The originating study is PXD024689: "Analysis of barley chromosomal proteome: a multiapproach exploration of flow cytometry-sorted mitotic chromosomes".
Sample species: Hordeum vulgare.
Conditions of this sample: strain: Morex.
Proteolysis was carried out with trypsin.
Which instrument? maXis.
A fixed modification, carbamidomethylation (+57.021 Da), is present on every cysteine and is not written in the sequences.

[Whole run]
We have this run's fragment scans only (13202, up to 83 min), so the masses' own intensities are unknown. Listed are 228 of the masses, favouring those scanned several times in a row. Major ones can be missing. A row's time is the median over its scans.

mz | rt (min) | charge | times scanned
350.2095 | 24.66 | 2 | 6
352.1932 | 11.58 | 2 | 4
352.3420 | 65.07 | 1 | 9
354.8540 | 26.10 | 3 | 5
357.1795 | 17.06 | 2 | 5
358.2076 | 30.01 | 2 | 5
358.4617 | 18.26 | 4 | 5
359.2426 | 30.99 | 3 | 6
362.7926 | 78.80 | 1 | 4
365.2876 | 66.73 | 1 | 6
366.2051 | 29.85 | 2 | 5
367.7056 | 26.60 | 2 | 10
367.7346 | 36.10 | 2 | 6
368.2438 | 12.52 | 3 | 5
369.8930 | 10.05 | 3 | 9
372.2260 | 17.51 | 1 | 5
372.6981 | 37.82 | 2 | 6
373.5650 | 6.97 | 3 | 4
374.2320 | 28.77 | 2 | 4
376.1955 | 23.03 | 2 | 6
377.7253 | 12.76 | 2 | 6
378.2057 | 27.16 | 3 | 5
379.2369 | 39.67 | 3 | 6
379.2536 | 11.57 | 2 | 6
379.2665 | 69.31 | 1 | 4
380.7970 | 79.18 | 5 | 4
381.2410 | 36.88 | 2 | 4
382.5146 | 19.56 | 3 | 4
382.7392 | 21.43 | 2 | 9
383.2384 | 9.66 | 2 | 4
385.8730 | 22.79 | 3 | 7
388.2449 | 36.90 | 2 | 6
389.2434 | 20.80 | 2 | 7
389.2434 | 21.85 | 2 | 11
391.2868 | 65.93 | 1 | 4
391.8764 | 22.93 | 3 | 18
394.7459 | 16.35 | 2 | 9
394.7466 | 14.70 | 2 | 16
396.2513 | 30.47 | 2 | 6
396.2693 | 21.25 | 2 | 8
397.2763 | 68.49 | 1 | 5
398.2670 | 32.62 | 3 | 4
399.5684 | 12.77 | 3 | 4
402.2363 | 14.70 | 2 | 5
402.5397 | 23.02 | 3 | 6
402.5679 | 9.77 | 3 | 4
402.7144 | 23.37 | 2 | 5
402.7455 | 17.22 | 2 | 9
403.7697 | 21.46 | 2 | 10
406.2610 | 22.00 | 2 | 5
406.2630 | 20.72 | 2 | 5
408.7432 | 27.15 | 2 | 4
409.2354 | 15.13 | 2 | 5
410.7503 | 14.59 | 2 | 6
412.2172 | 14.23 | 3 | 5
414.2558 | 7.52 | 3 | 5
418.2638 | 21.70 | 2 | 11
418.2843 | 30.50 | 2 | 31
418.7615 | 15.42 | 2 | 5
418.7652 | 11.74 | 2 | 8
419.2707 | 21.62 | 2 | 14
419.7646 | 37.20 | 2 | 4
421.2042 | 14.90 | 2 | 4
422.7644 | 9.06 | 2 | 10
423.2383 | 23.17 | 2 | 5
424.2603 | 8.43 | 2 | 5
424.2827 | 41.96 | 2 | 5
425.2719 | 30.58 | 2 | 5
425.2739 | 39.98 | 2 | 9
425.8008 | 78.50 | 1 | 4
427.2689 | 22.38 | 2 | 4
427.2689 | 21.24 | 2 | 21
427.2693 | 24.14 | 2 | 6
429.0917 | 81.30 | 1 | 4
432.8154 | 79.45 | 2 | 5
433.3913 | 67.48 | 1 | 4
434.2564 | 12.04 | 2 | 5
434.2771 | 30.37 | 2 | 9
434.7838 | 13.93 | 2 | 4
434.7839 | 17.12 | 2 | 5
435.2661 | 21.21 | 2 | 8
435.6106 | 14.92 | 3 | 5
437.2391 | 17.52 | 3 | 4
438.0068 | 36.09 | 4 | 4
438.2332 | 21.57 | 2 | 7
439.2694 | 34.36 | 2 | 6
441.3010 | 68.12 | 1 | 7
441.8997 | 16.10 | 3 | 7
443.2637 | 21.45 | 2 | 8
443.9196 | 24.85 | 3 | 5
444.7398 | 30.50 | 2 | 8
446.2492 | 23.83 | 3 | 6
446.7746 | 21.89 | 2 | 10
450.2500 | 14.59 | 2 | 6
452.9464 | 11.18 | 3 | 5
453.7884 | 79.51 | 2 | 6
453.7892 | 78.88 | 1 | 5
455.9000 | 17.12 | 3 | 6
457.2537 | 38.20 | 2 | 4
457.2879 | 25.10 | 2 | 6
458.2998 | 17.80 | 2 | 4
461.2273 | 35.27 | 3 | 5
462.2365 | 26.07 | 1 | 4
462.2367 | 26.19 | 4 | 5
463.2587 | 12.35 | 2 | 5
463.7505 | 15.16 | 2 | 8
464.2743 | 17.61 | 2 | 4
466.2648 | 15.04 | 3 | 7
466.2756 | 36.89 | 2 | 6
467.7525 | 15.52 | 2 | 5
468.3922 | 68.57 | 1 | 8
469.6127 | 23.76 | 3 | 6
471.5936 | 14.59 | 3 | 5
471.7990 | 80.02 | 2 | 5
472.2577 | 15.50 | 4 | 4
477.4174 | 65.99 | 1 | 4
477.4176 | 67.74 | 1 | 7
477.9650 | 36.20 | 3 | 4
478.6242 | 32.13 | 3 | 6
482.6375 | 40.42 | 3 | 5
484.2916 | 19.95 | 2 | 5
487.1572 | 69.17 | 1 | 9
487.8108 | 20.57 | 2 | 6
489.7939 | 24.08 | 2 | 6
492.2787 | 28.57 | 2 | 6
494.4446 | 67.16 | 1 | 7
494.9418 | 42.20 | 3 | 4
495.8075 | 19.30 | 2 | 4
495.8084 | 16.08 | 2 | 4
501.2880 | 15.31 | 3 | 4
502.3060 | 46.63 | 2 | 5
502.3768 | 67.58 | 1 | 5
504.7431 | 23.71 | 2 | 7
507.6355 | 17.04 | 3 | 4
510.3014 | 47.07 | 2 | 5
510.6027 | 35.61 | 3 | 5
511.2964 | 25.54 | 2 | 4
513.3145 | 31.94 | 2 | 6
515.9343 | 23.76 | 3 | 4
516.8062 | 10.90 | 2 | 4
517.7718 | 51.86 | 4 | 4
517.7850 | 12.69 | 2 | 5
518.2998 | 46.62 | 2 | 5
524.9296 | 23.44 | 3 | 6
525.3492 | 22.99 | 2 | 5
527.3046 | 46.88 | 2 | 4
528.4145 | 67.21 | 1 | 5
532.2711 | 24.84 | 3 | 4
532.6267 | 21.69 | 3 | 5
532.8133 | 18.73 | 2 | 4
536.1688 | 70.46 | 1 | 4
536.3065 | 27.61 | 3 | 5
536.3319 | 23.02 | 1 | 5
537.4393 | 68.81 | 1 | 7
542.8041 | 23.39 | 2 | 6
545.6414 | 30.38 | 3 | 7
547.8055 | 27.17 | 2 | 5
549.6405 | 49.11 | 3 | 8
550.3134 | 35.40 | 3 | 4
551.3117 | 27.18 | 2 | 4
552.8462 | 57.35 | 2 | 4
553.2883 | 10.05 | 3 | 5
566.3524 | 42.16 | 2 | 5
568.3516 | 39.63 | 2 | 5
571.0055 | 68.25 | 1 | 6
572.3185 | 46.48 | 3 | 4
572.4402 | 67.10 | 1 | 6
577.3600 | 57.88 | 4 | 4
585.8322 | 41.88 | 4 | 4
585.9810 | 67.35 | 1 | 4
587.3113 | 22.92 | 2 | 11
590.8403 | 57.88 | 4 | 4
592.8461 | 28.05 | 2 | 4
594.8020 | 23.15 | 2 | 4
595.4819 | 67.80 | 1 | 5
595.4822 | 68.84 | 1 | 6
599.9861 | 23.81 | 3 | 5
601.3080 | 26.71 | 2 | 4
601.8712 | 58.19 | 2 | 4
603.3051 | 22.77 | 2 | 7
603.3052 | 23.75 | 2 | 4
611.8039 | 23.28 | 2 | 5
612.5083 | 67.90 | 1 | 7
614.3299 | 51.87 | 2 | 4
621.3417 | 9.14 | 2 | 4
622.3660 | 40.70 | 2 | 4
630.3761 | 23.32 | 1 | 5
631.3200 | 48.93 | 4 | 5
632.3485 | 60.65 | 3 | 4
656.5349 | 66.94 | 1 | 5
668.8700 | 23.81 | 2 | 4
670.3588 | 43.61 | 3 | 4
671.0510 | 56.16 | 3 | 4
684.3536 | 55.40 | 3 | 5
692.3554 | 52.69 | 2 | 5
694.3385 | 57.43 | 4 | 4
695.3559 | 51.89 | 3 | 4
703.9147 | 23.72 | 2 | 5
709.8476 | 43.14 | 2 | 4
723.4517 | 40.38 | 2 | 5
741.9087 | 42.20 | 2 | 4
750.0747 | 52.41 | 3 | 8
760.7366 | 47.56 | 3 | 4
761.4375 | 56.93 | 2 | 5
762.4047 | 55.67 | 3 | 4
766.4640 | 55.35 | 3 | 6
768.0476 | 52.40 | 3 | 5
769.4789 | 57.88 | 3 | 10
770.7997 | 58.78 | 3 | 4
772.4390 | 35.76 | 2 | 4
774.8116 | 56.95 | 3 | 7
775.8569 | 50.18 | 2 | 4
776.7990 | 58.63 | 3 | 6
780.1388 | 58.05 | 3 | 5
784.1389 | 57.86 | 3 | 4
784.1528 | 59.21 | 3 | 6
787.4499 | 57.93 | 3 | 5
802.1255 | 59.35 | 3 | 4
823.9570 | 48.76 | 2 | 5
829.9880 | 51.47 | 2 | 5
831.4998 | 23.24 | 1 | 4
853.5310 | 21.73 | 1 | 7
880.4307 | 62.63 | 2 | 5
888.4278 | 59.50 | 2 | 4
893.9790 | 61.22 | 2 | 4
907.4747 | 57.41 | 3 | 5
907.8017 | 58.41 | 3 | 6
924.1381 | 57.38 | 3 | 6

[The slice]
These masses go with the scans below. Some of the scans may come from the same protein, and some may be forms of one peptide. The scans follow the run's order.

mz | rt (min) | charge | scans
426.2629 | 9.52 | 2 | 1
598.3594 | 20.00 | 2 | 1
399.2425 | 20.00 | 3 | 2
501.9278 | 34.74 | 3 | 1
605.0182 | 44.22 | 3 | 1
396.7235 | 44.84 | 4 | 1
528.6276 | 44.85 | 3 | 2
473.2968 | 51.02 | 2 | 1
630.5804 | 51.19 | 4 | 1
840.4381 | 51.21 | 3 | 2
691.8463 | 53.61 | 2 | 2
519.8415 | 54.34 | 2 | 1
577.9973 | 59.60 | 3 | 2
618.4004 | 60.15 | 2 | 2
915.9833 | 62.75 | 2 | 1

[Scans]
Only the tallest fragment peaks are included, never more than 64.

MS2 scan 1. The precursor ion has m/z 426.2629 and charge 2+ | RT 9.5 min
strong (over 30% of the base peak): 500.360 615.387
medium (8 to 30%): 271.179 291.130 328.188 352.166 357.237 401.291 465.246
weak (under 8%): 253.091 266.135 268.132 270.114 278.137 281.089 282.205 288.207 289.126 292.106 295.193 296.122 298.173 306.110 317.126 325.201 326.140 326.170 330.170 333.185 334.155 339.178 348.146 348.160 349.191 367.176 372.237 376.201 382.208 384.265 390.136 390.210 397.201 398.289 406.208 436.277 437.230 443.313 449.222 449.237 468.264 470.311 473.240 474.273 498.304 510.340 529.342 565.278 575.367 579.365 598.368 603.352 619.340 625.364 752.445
Fragment assignments:
ion	m/z
y2-NH3	271.179
y2	288.207
internal-DVI	328.188
b3-H2O	334.155
b3	352.166
y3-NH3	384.265
y3	401.291
y4	500.360
y5-NH3	598.368
y5	615.387
y6	752.445
Candidate: VHDVIIR
P(correct): 85%
Also possible: none of these 15%

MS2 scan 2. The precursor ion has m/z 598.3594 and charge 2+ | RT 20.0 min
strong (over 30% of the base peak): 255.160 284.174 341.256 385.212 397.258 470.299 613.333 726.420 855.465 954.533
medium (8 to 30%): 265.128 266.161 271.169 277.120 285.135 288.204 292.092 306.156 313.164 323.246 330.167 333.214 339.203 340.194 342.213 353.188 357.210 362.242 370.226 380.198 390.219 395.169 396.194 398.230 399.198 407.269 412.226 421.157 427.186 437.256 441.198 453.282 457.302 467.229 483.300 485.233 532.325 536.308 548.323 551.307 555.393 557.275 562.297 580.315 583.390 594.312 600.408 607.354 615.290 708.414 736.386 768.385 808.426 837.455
Fragment assignments:
ion	m/z
y2-H2O	266.161
y2	284.174
b3-H2O	323.246
internal-EIS	330.167
b3	341.256
internal-ELH	380.198
y3	397.258
internal-SELH	467.229
b4	470.299
a5	555.393
b5	583.390
y5	613.333
y6-H2O	708.414
y6	726.420
y7-H2O	837.455
y7	855.465
y8	954.533
Candidate: LKVEISELHK
P(correct): 99%

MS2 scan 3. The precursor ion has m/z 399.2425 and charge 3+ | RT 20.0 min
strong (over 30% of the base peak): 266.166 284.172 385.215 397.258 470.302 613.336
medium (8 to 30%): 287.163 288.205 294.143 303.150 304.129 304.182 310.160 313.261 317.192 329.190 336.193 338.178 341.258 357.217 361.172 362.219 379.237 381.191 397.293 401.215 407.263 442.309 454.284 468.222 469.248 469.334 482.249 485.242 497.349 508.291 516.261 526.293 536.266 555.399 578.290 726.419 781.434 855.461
The same neutral mass as scan 2, in a different charge state and at about the same time. Recurring here: that scan's b3, b4, y2, y3, y5, y6 and y7.
Fragment assignments:
ion	m/z
y2	284.172
a3	313.261
b3	341.258
internal-KVE	357.217
y3	397.258
y8-NH3++	469.248
b4	470.302
y4-H2O	508.291
y4	526.293
y5	613.336
y6	726.419
y7	855.461
Candidate: LKVEISELHK
P(correct): 99%

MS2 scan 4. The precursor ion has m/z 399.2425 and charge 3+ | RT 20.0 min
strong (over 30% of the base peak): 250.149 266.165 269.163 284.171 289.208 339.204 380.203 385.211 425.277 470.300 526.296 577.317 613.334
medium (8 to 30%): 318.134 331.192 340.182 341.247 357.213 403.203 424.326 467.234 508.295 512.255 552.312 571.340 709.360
The same precursor as scan 3 and at about the same time. The peaks in common include scan 3's b4, y2, y4 and y5.
Fragment assignments:
ion	m/z
y2	284.171
internal-KVE-H2O	339.204
internal-KVE	357.213
b4	470.300
y4-H2O	508.295
y4	526.296
y5	613.334
Candidate: LKVEISELHK
P(correct): 90%

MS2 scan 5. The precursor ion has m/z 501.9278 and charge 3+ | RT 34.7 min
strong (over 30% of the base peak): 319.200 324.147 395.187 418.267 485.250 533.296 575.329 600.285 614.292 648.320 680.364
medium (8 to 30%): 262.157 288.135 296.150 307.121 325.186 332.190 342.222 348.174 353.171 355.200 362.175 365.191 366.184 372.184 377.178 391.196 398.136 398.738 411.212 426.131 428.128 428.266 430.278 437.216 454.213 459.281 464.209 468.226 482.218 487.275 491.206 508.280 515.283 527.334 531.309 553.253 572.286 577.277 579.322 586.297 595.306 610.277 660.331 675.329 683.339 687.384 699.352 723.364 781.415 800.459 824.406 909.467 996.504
Fragment assignments:
ion	m/z
y3	319.200
b7-H2O++	353.171
internal-FDV	362.175
internal-AWH	395.187
y8-NH3++	411.212
y4	418.267
internal-AWHS	482.218
y5-H2O	515.283
y5	533.296
b5	595.306
b6-H2O	648.320
y12++	660.331
y6	680.364
b7	723.364
y7	781.415
b8	824.406
y9	909.467
y10	996.504
Candidate: LAWHSAGTFDVATK
P(correct): 99%

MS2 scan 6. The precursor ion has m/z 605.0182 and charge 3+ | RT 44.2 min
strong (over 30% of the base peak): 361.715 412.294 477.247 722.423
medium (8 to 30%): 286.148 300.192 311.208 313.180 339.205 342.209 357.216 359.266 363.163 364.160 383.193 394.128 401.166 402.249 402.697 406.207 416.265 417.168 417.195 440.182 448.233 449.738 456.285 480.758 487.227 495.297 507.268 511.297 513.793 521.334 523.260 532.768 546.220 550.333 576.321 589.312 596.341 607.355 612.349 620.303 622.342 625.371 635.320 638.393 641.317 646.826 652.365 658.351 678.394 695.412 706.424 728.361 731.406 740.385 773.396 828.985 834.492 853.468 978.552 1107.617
Fragment assignments:
ion	m/z
internal-VSL	300.192
b4-H2O	339.205
b4	357.216
y3	359.266
y6++	361.715
b5	456.285
internal-LPHE	477.247
b11-H2O++	480.758
internal-PHELV	576.321
y5-H2O	607.355
y5	625.371
b7	706.424
y6	722.423
y16++	828.985
b9	834.492
b11	978.552
y11	1107.617
Candidate: GVSLVLHGASGLPHELVK
P(correct): 99%
Probable co-eluting peptide: AIKVPEGFDYDLYNRNDINR (4+, m/z 603.81): y3 402.249, b4 412.294, b6 638.393, b7 695.412

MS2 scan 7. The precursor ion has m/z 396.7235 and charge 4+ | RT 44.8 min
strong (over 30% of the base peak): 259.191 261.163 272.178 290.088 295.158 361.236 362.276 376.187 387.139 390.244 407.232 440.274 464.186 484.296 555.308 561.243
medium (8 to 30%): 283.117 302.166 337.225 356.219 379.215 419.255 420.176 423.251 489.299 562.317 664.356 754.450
Fragment assignments:
ion	m/z
b2	261.163
b3	376.187
y3-NH3	423.251
y3	440.274
y4	555.308
Candidate: FIDIVNEVVDKHR
P(correct): 90%

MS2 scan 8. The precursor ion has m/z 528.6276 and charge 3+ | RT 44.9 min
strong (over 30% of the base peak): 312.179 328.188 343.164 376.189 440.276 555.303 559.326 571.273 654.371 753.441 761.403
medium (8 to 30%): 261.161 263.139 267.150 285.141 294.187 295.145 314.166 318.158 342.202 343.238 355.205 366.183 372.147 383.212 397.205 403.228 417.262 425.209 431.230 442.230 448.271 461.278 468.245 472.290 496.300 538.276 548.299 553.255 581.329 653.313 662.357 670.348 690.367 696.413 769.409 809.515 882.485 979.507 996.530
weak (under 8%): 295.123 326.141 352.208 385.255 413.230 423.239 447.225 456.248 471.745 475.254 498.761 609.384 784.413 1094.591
The same neutral mass as scan 7, at another charge and at about the same time. Recurring here: that scan's b2, b3, y3 and y4.
Fragment assignments:
ion	m/z
b2	261.161
y2	312.179
internal-DIV	328.188
internal-IDI	342.202
internal-VNE	343.164
b3	376.189
y3	440.276
internal-DIVN	442.230
internal-IVNE	456.248
y4-NH3	538.276
y9++	548.299
y4	555.303
y5	654.371
y11++	662.357
y6	753.441
y7	882.485
y8-NH3	979.507
y8	996.530
Candidate: FIDIVNEVVDKHR
P(correct): 99%

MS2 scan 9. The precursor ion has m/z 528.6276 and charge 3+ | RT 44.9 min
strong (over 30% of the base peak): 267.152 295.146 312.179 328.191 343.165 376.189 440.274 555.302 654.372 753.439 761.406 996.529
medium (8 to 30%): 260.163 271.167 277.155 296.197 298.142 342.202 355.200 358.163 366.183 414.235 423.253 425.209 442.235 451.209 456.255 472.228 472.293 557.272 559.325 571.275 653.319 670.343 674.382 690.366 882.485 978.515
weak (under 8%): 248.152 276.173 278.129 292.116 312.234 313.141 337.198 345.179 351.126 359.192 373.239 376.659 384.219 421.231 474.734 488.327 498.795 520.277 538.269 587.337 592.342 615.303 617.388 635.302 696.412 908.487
The same precursor as scan 8 and at about the same time. Shared peaks include that scan's b3, y2, y3, y4, y5, y6, y7 and y8.
Fragment assignments:
ion	m/z
y2	312.179
internal-DIV	328.191
internal-IDI	342.202
internal-VNE	343.165
b3	376.189
y3-NH3	423.253
y3	440.274
internal-DIVN	442.235
y4	555.302
y5	654.372
y6	753.439
y7	882.485
y8-H2O	978.515
y8	996.529
Candidate: FIDIVNEVVDKHR
P(correct): 99%

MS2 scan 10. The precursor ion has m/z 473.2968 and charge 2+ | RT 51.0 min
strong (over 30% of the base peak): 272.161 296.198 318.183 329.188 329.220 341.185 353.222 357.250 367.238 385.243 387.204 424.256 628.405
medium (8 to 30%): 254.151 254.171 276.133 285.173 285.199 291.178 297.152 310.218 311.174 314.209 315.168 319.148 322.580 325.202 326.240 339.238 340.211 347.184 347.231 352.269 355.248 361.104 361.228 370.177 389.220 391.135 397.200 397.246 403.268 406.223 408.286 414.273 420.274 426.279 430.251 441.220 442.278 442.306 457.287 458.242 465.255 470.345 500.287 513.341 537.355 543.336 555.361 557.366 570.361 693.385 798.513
Fragment assignments:
ion	m/z
b3	318.183
y3-H2O	339.238
y3	357.250
b4	389.220
y5	557.366
y6	628.405
y8	798.513
Candidate: FGLALSLKP
P(correct): 90%

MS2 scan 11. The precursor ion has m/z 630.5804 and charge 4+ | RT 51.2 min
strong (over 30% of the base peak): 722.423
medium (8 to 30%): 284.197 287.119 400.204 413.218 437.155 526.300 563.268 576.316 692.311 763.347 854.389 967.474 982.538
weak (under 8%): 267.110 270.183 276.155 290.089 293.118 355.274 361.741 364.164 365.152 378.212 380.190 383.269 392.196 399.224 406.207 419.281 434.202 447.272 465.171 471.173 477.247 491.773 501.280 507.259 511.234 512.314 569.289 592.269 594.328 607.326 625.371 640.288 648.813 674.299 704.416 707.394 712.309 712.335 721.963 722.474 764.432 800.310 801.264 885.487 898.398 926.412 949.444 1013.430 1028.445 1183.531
Fragment assignments:
ion	m/z
internal-HE	267.110
internal-GLV	270.183
y2	276.155
b3	284.197
a4	355.274
b4	383.269
internal-GLVE	399.224
y3	413.218
internal-PVLH	447.272
y8++	491.773
b5	512.314
y4	526.300
internal-PVLHE	576.316
b10++	592.269
y5	625.371
b11-NH3++	640.288
b11++	648.813
y6-H2O	704.416
internal-PYPVLH	707.394
y6	722.423
y7	885.487
y8	982.538
b10	1183.531
Candidate: LGLVECMNHELLQPYPVLHEK
P(correct): 99%

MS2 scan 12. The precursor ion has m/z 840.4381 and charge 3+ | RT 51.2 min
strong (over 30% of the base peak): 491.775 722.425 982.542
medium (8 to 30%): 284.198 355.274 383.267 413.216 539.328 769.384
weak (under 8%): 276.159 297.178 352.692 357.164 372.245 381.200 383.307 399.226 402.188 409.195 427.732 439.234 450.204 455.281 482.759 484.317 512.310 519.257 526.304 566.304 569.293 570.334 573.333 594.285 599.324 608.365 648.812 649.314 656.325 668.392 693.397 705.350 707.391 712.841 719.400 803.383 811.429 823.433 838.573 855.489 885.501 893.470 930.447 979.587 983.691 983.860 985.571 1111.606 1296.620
The same neutral mass as scan 11, at another charge and at about the same time. The peaks in common include scan 11's b5, b11++, y2, y3, y4, y6, y8 and y8++.
Fragment assignments:
ion	m/z
y2	276.159
b3	284.198
a4	355.274
b4	383.267
internal-GLVE	399.226
y3	413.216
a5	484.317
y8++	491.775
b5	512.310
y4	526.304
internal-PYPVL	570.334
b11++	648.812
b11++ isotope	649.314
b12++	705.350
internal-PYPVLH	707.391
y6	722.425
b13++	769.384
b7	803.383
y8	982.542
b11	1296.620
Candidate: LGLVECMNHELLQPYPVLHEK
P(correct): 99%

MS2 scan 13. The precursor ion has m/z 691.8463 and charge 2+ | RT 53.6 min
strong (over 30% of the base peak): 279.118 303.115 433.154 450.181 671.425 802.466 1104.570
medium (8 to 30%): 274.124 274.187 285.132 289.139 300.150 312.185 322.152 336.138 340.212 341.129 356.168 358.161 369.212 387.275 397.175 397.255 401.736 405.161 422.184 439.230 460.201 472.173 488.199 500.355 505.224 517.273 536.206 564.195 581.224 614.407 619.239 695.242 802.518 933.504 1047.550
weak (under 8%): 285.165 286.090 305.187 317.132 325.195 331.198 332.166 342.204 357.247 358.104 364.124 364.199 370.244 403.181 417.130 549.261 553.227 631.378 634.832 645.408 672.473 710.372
Fragment assignments:
ion	m/z
y2	274.187
b2	279.118
internal-MGN	303.115
b3	336.138
y3-NH3	370.244
y3	387.275
y7++	401.736
b4-NH3	433.154
b4	450.181
y4	500.355
a5	553.227
b5-NH3	564.195
b5	581.224
y5	614.407
y6	671.425
b6-NH3	695.242
y7	802.466
y8	933.504
y9	1047.550
y10	1104.570
Candidate: FMGNMMGNLLVR
P(correct): 99%

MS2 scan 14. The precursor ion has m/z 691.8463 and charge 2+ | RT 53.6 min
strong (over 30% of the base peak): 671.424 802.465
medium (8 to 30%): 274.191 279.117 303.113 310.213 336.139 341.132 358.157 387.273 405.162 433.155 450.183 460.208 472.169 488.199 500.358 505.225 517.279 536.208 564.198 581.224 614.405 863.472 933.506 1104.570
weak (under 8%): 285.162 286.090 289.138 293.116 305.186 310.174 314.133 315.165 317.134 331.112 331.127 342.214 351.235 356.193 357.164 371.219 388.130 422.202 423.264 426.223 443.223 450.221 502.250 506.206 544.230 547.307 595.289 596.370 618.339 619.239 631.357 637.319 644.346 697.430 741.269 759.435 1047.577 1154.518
Same precursor as scan 13 and at about the same time. Shared peaks include scan 13's y2, y3, y4, y5, y6, y7, y8 and y10.
Fragment assignments:
ion	m/z
y2	274.191
b2	279.117
internal-MGN	303.113
b3	336.139
y3	387.273
b4-NH3	433.155
b4	450.183
y4	500.358
b5-NH3	564.198
b5	581.224
y5	614.405
y6	671.424
y7	802.465
y8	933.506
y10	1104.570
Candidate: FMGNMMGNLLVR
P(correct): 99%

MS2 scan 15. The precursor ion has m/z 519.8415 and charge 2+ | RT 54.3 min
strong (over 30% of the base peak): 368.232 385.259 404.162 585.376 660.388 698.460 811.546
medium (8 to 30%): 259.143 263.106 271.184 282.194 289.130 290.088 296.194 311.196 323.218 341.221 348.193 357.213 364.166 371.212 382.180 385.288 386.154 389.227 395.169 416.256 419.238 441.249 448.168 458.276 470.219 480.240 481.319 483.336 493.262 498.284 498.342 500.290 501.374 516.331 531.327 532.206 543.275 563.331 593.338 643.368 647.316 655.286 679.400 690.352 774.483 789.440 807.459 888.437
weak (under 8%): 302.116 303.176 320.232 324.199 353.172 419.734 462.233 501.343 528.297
Fragment assignments:
ion	m/z
b3	341.221
y3-NH3	368.232
y3	385.259
y4-NH3	481.319
y4	498.342
y5	585.376
y6	698.460
y7	811.546
Candidate: NILLSLPIR
P(correct): 99%

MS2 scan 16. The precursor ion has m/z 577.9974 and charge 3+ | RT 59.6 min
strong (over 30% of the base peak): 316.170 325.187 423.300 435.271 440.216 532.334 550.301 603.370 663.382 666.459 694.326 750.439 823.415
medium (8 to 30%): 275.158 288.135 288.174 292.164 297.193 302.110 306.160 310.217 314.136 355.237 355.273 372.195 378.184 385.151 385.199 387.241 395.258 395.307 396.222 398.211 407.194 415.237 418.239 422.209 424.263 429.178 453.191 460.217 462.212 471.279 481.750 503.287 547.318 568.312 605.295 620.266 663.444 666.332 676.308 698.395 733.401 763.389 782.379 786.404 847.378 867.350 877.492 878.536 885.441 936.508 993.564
Fragment assignments:
ion	m/z
a3	288.174
y2	306.160
b3	316.170
internal-PNI	325.187
b4	415.237
internal-PNID	440.216
y4	532.334
internal-PNIDK	568.312
y5	603.370
y6-NH3	733.401
y6	750.439
y7	878.536
y8	993.564
Candidate: MLAVPNIDKFAILMR
P(correct): 99%

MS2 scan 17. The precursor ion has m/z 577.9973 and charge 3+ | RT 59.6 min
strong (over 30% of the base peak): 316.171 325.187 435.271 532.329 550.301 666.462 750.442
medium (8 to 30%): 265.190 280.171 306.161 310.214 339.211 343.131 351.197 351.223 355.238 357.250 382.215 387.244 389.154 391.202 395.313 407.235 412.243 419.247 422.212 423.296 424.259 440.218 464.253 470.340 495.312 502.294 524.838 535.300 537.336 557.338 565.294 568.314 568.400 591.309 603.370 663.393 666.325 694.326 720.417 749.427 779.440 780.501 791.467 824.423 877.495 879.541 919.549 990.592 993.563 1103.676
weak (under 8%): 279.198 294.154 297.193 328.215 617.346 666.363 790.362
The same precursor as scan 16 and at about the same time. The peaks in common include scan 16's b3, y2, y4, y5, y6 and y8.
Fragment assignments:
ion	m/z
y2	306.161
b3	316.171
internal-PNI	325.187
internal-DKF	391.202
y3	419.247
internal-VPNI	424.259
internal-PNID	440.218
y4	532.329
internal-PNIDK	568.314
y5	603.370
y6	750.442
b14++	779.440
y8	993.563
Candidate: MLAVPNIDKFAILMR
P(correct): 99%

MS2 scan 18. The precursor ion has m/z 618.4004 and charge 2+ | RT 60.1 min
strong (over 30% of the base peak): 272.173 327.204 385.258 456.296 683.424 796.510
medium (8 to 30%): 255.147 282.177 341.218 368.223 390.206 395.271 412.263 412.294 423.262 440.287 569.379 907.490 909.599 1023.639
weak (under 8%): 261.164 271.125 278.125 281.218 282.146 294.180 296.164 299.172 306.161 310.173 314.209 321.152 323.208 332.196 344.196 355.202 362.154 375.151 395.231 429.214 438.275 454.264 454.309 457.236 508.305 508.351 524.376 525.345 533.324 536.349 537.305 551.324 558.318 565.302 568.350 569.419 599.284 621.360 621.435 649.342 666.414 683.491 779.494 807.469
Fragment assignments:
ion	m/z
y2-NH3	255.147
y2	272.173
internal-NLA	299.172
b3	327.204
internal-NIL	341.218
y3	385.258
a4	412.294
b4-NH3	423.262
b4	440.287
y4	456.296
b5-NH3	536.349
y5	569.379
y6	683.424
y7	796.510
y8	909.599
y9	1023.639
Candidate: LVNILNLALPR
P(correct): 99%

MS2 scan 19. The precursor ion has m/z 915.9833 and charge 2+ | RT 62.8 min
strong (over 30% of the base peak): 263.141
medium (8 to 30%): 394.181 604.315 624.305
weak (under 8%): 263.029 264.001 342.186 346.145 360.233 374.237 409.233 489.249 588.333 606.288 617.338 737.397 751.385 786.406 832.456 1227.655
Fragment assignments:
ion	m/z
y2	263.141
internal-PIM	342.186
y3	394.181
y5	604.315
b5-H2O	606.288
b5	624.305
b6	737.397
y6	751.385
b10	1227.655
Candidate: FIFSEISQKFPIMPF
P(correct): 90%

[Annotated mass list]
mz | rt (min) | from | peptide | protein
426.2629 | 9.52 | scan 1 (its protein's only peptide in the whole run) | VHDVIIR | Bacterial surface antigen (D15) domain-containing protein (A0A8I6WDX9) (rests on one peptide)
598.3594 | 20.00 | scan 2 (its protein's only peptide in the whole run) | LKVEISELHK | Nucleoprotein TPR/MLP1 domain-containing protein (A0A8I6YDQ5) (rests on one peptide)
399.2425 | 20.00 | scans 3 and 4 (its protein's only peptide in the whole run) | LKVEISELHK | Nucleoprotein TPR/MLP1 domain-containing protein (A0A8I6YDQ5) (rests on one peptide)
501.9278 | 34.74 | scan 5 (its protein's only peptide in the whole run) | LAWHSAGTFDVATK | L-ascorbate peroxidase (A0A8I6WGH5) (rests on one peptide)
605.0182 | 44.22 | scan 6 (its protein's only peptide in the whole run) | GVSLVLHGASGLPHELVK | Ketose-bisphosphate aldolase class-II family protein (A0A8I6YLV8) (rests on one peptide)
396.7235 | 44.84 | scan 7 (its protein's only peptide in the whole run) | FIDIVNEVVDKHR | Tripeptidyl-peptidase 2 (A0A8I7BC59) (rests on one peptide)
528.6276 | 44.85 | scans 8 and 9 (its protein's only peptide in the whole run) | FIDIVNEVVDKHR | Tripeptidyl-peptidase 2 (A0A8I7BC59) (rests on one peptide)
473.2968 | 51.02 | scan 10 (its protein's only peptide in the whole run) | FGLALSLKP | Predicted protein (F2CUF1) (rests on one peptide)
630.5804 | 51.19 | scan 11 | LGLVECMNHELLQPYPVLHEK | ERBB-3 BINDING PROTEIN 1 (A0A8I6WJQ9)
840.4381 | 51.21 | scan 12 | LGLVECMNHELLQPYPVLHEK | ERBB-3 BINDING PROTEIN 1 (A0A8I6WJQ9)
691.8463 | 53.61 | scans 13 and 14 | FMGNMMGNLLVR | SEC7 domain-containing protein (A0A8I7B2K7)
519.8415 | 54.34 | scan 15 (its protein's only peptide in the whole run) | NILLSLPIR | Pyrimidine 5-nucleotidase (A0A8I6XKN5) (rests on one peptide)
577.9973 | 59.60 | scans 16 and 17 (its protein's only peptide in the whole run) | MLAVPNIDKFAILMR | Large ribosomal subunit protein bL9c (F2E6V3) (rests on one peptide)
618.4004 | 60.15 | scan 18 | LVNILNLALPR | SEC7 domain-containing protein (A0A8I7B2K7)
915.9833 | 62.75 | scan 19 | FIFSEISQKFPIMPF | ERBB-3 BINDING PROTEIN 1 (A0A8I6WJQ9)

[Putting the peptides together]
- Scans 11, 12 and 19: 2 peptides of ERBB-3 BINDING PROTEIN 1 (LOC123441079, A0A8I6WJQ9). These scans cover residues 263-277 and 289-309 of its 394 residues.
- Scans 13, 14 and 18: 2 peptides of SEC7 domain-containing protein (LOC123425678, A0A8I7B2K7). These scans cover residues 763-773 and 1451-1462 of its 1715 residues.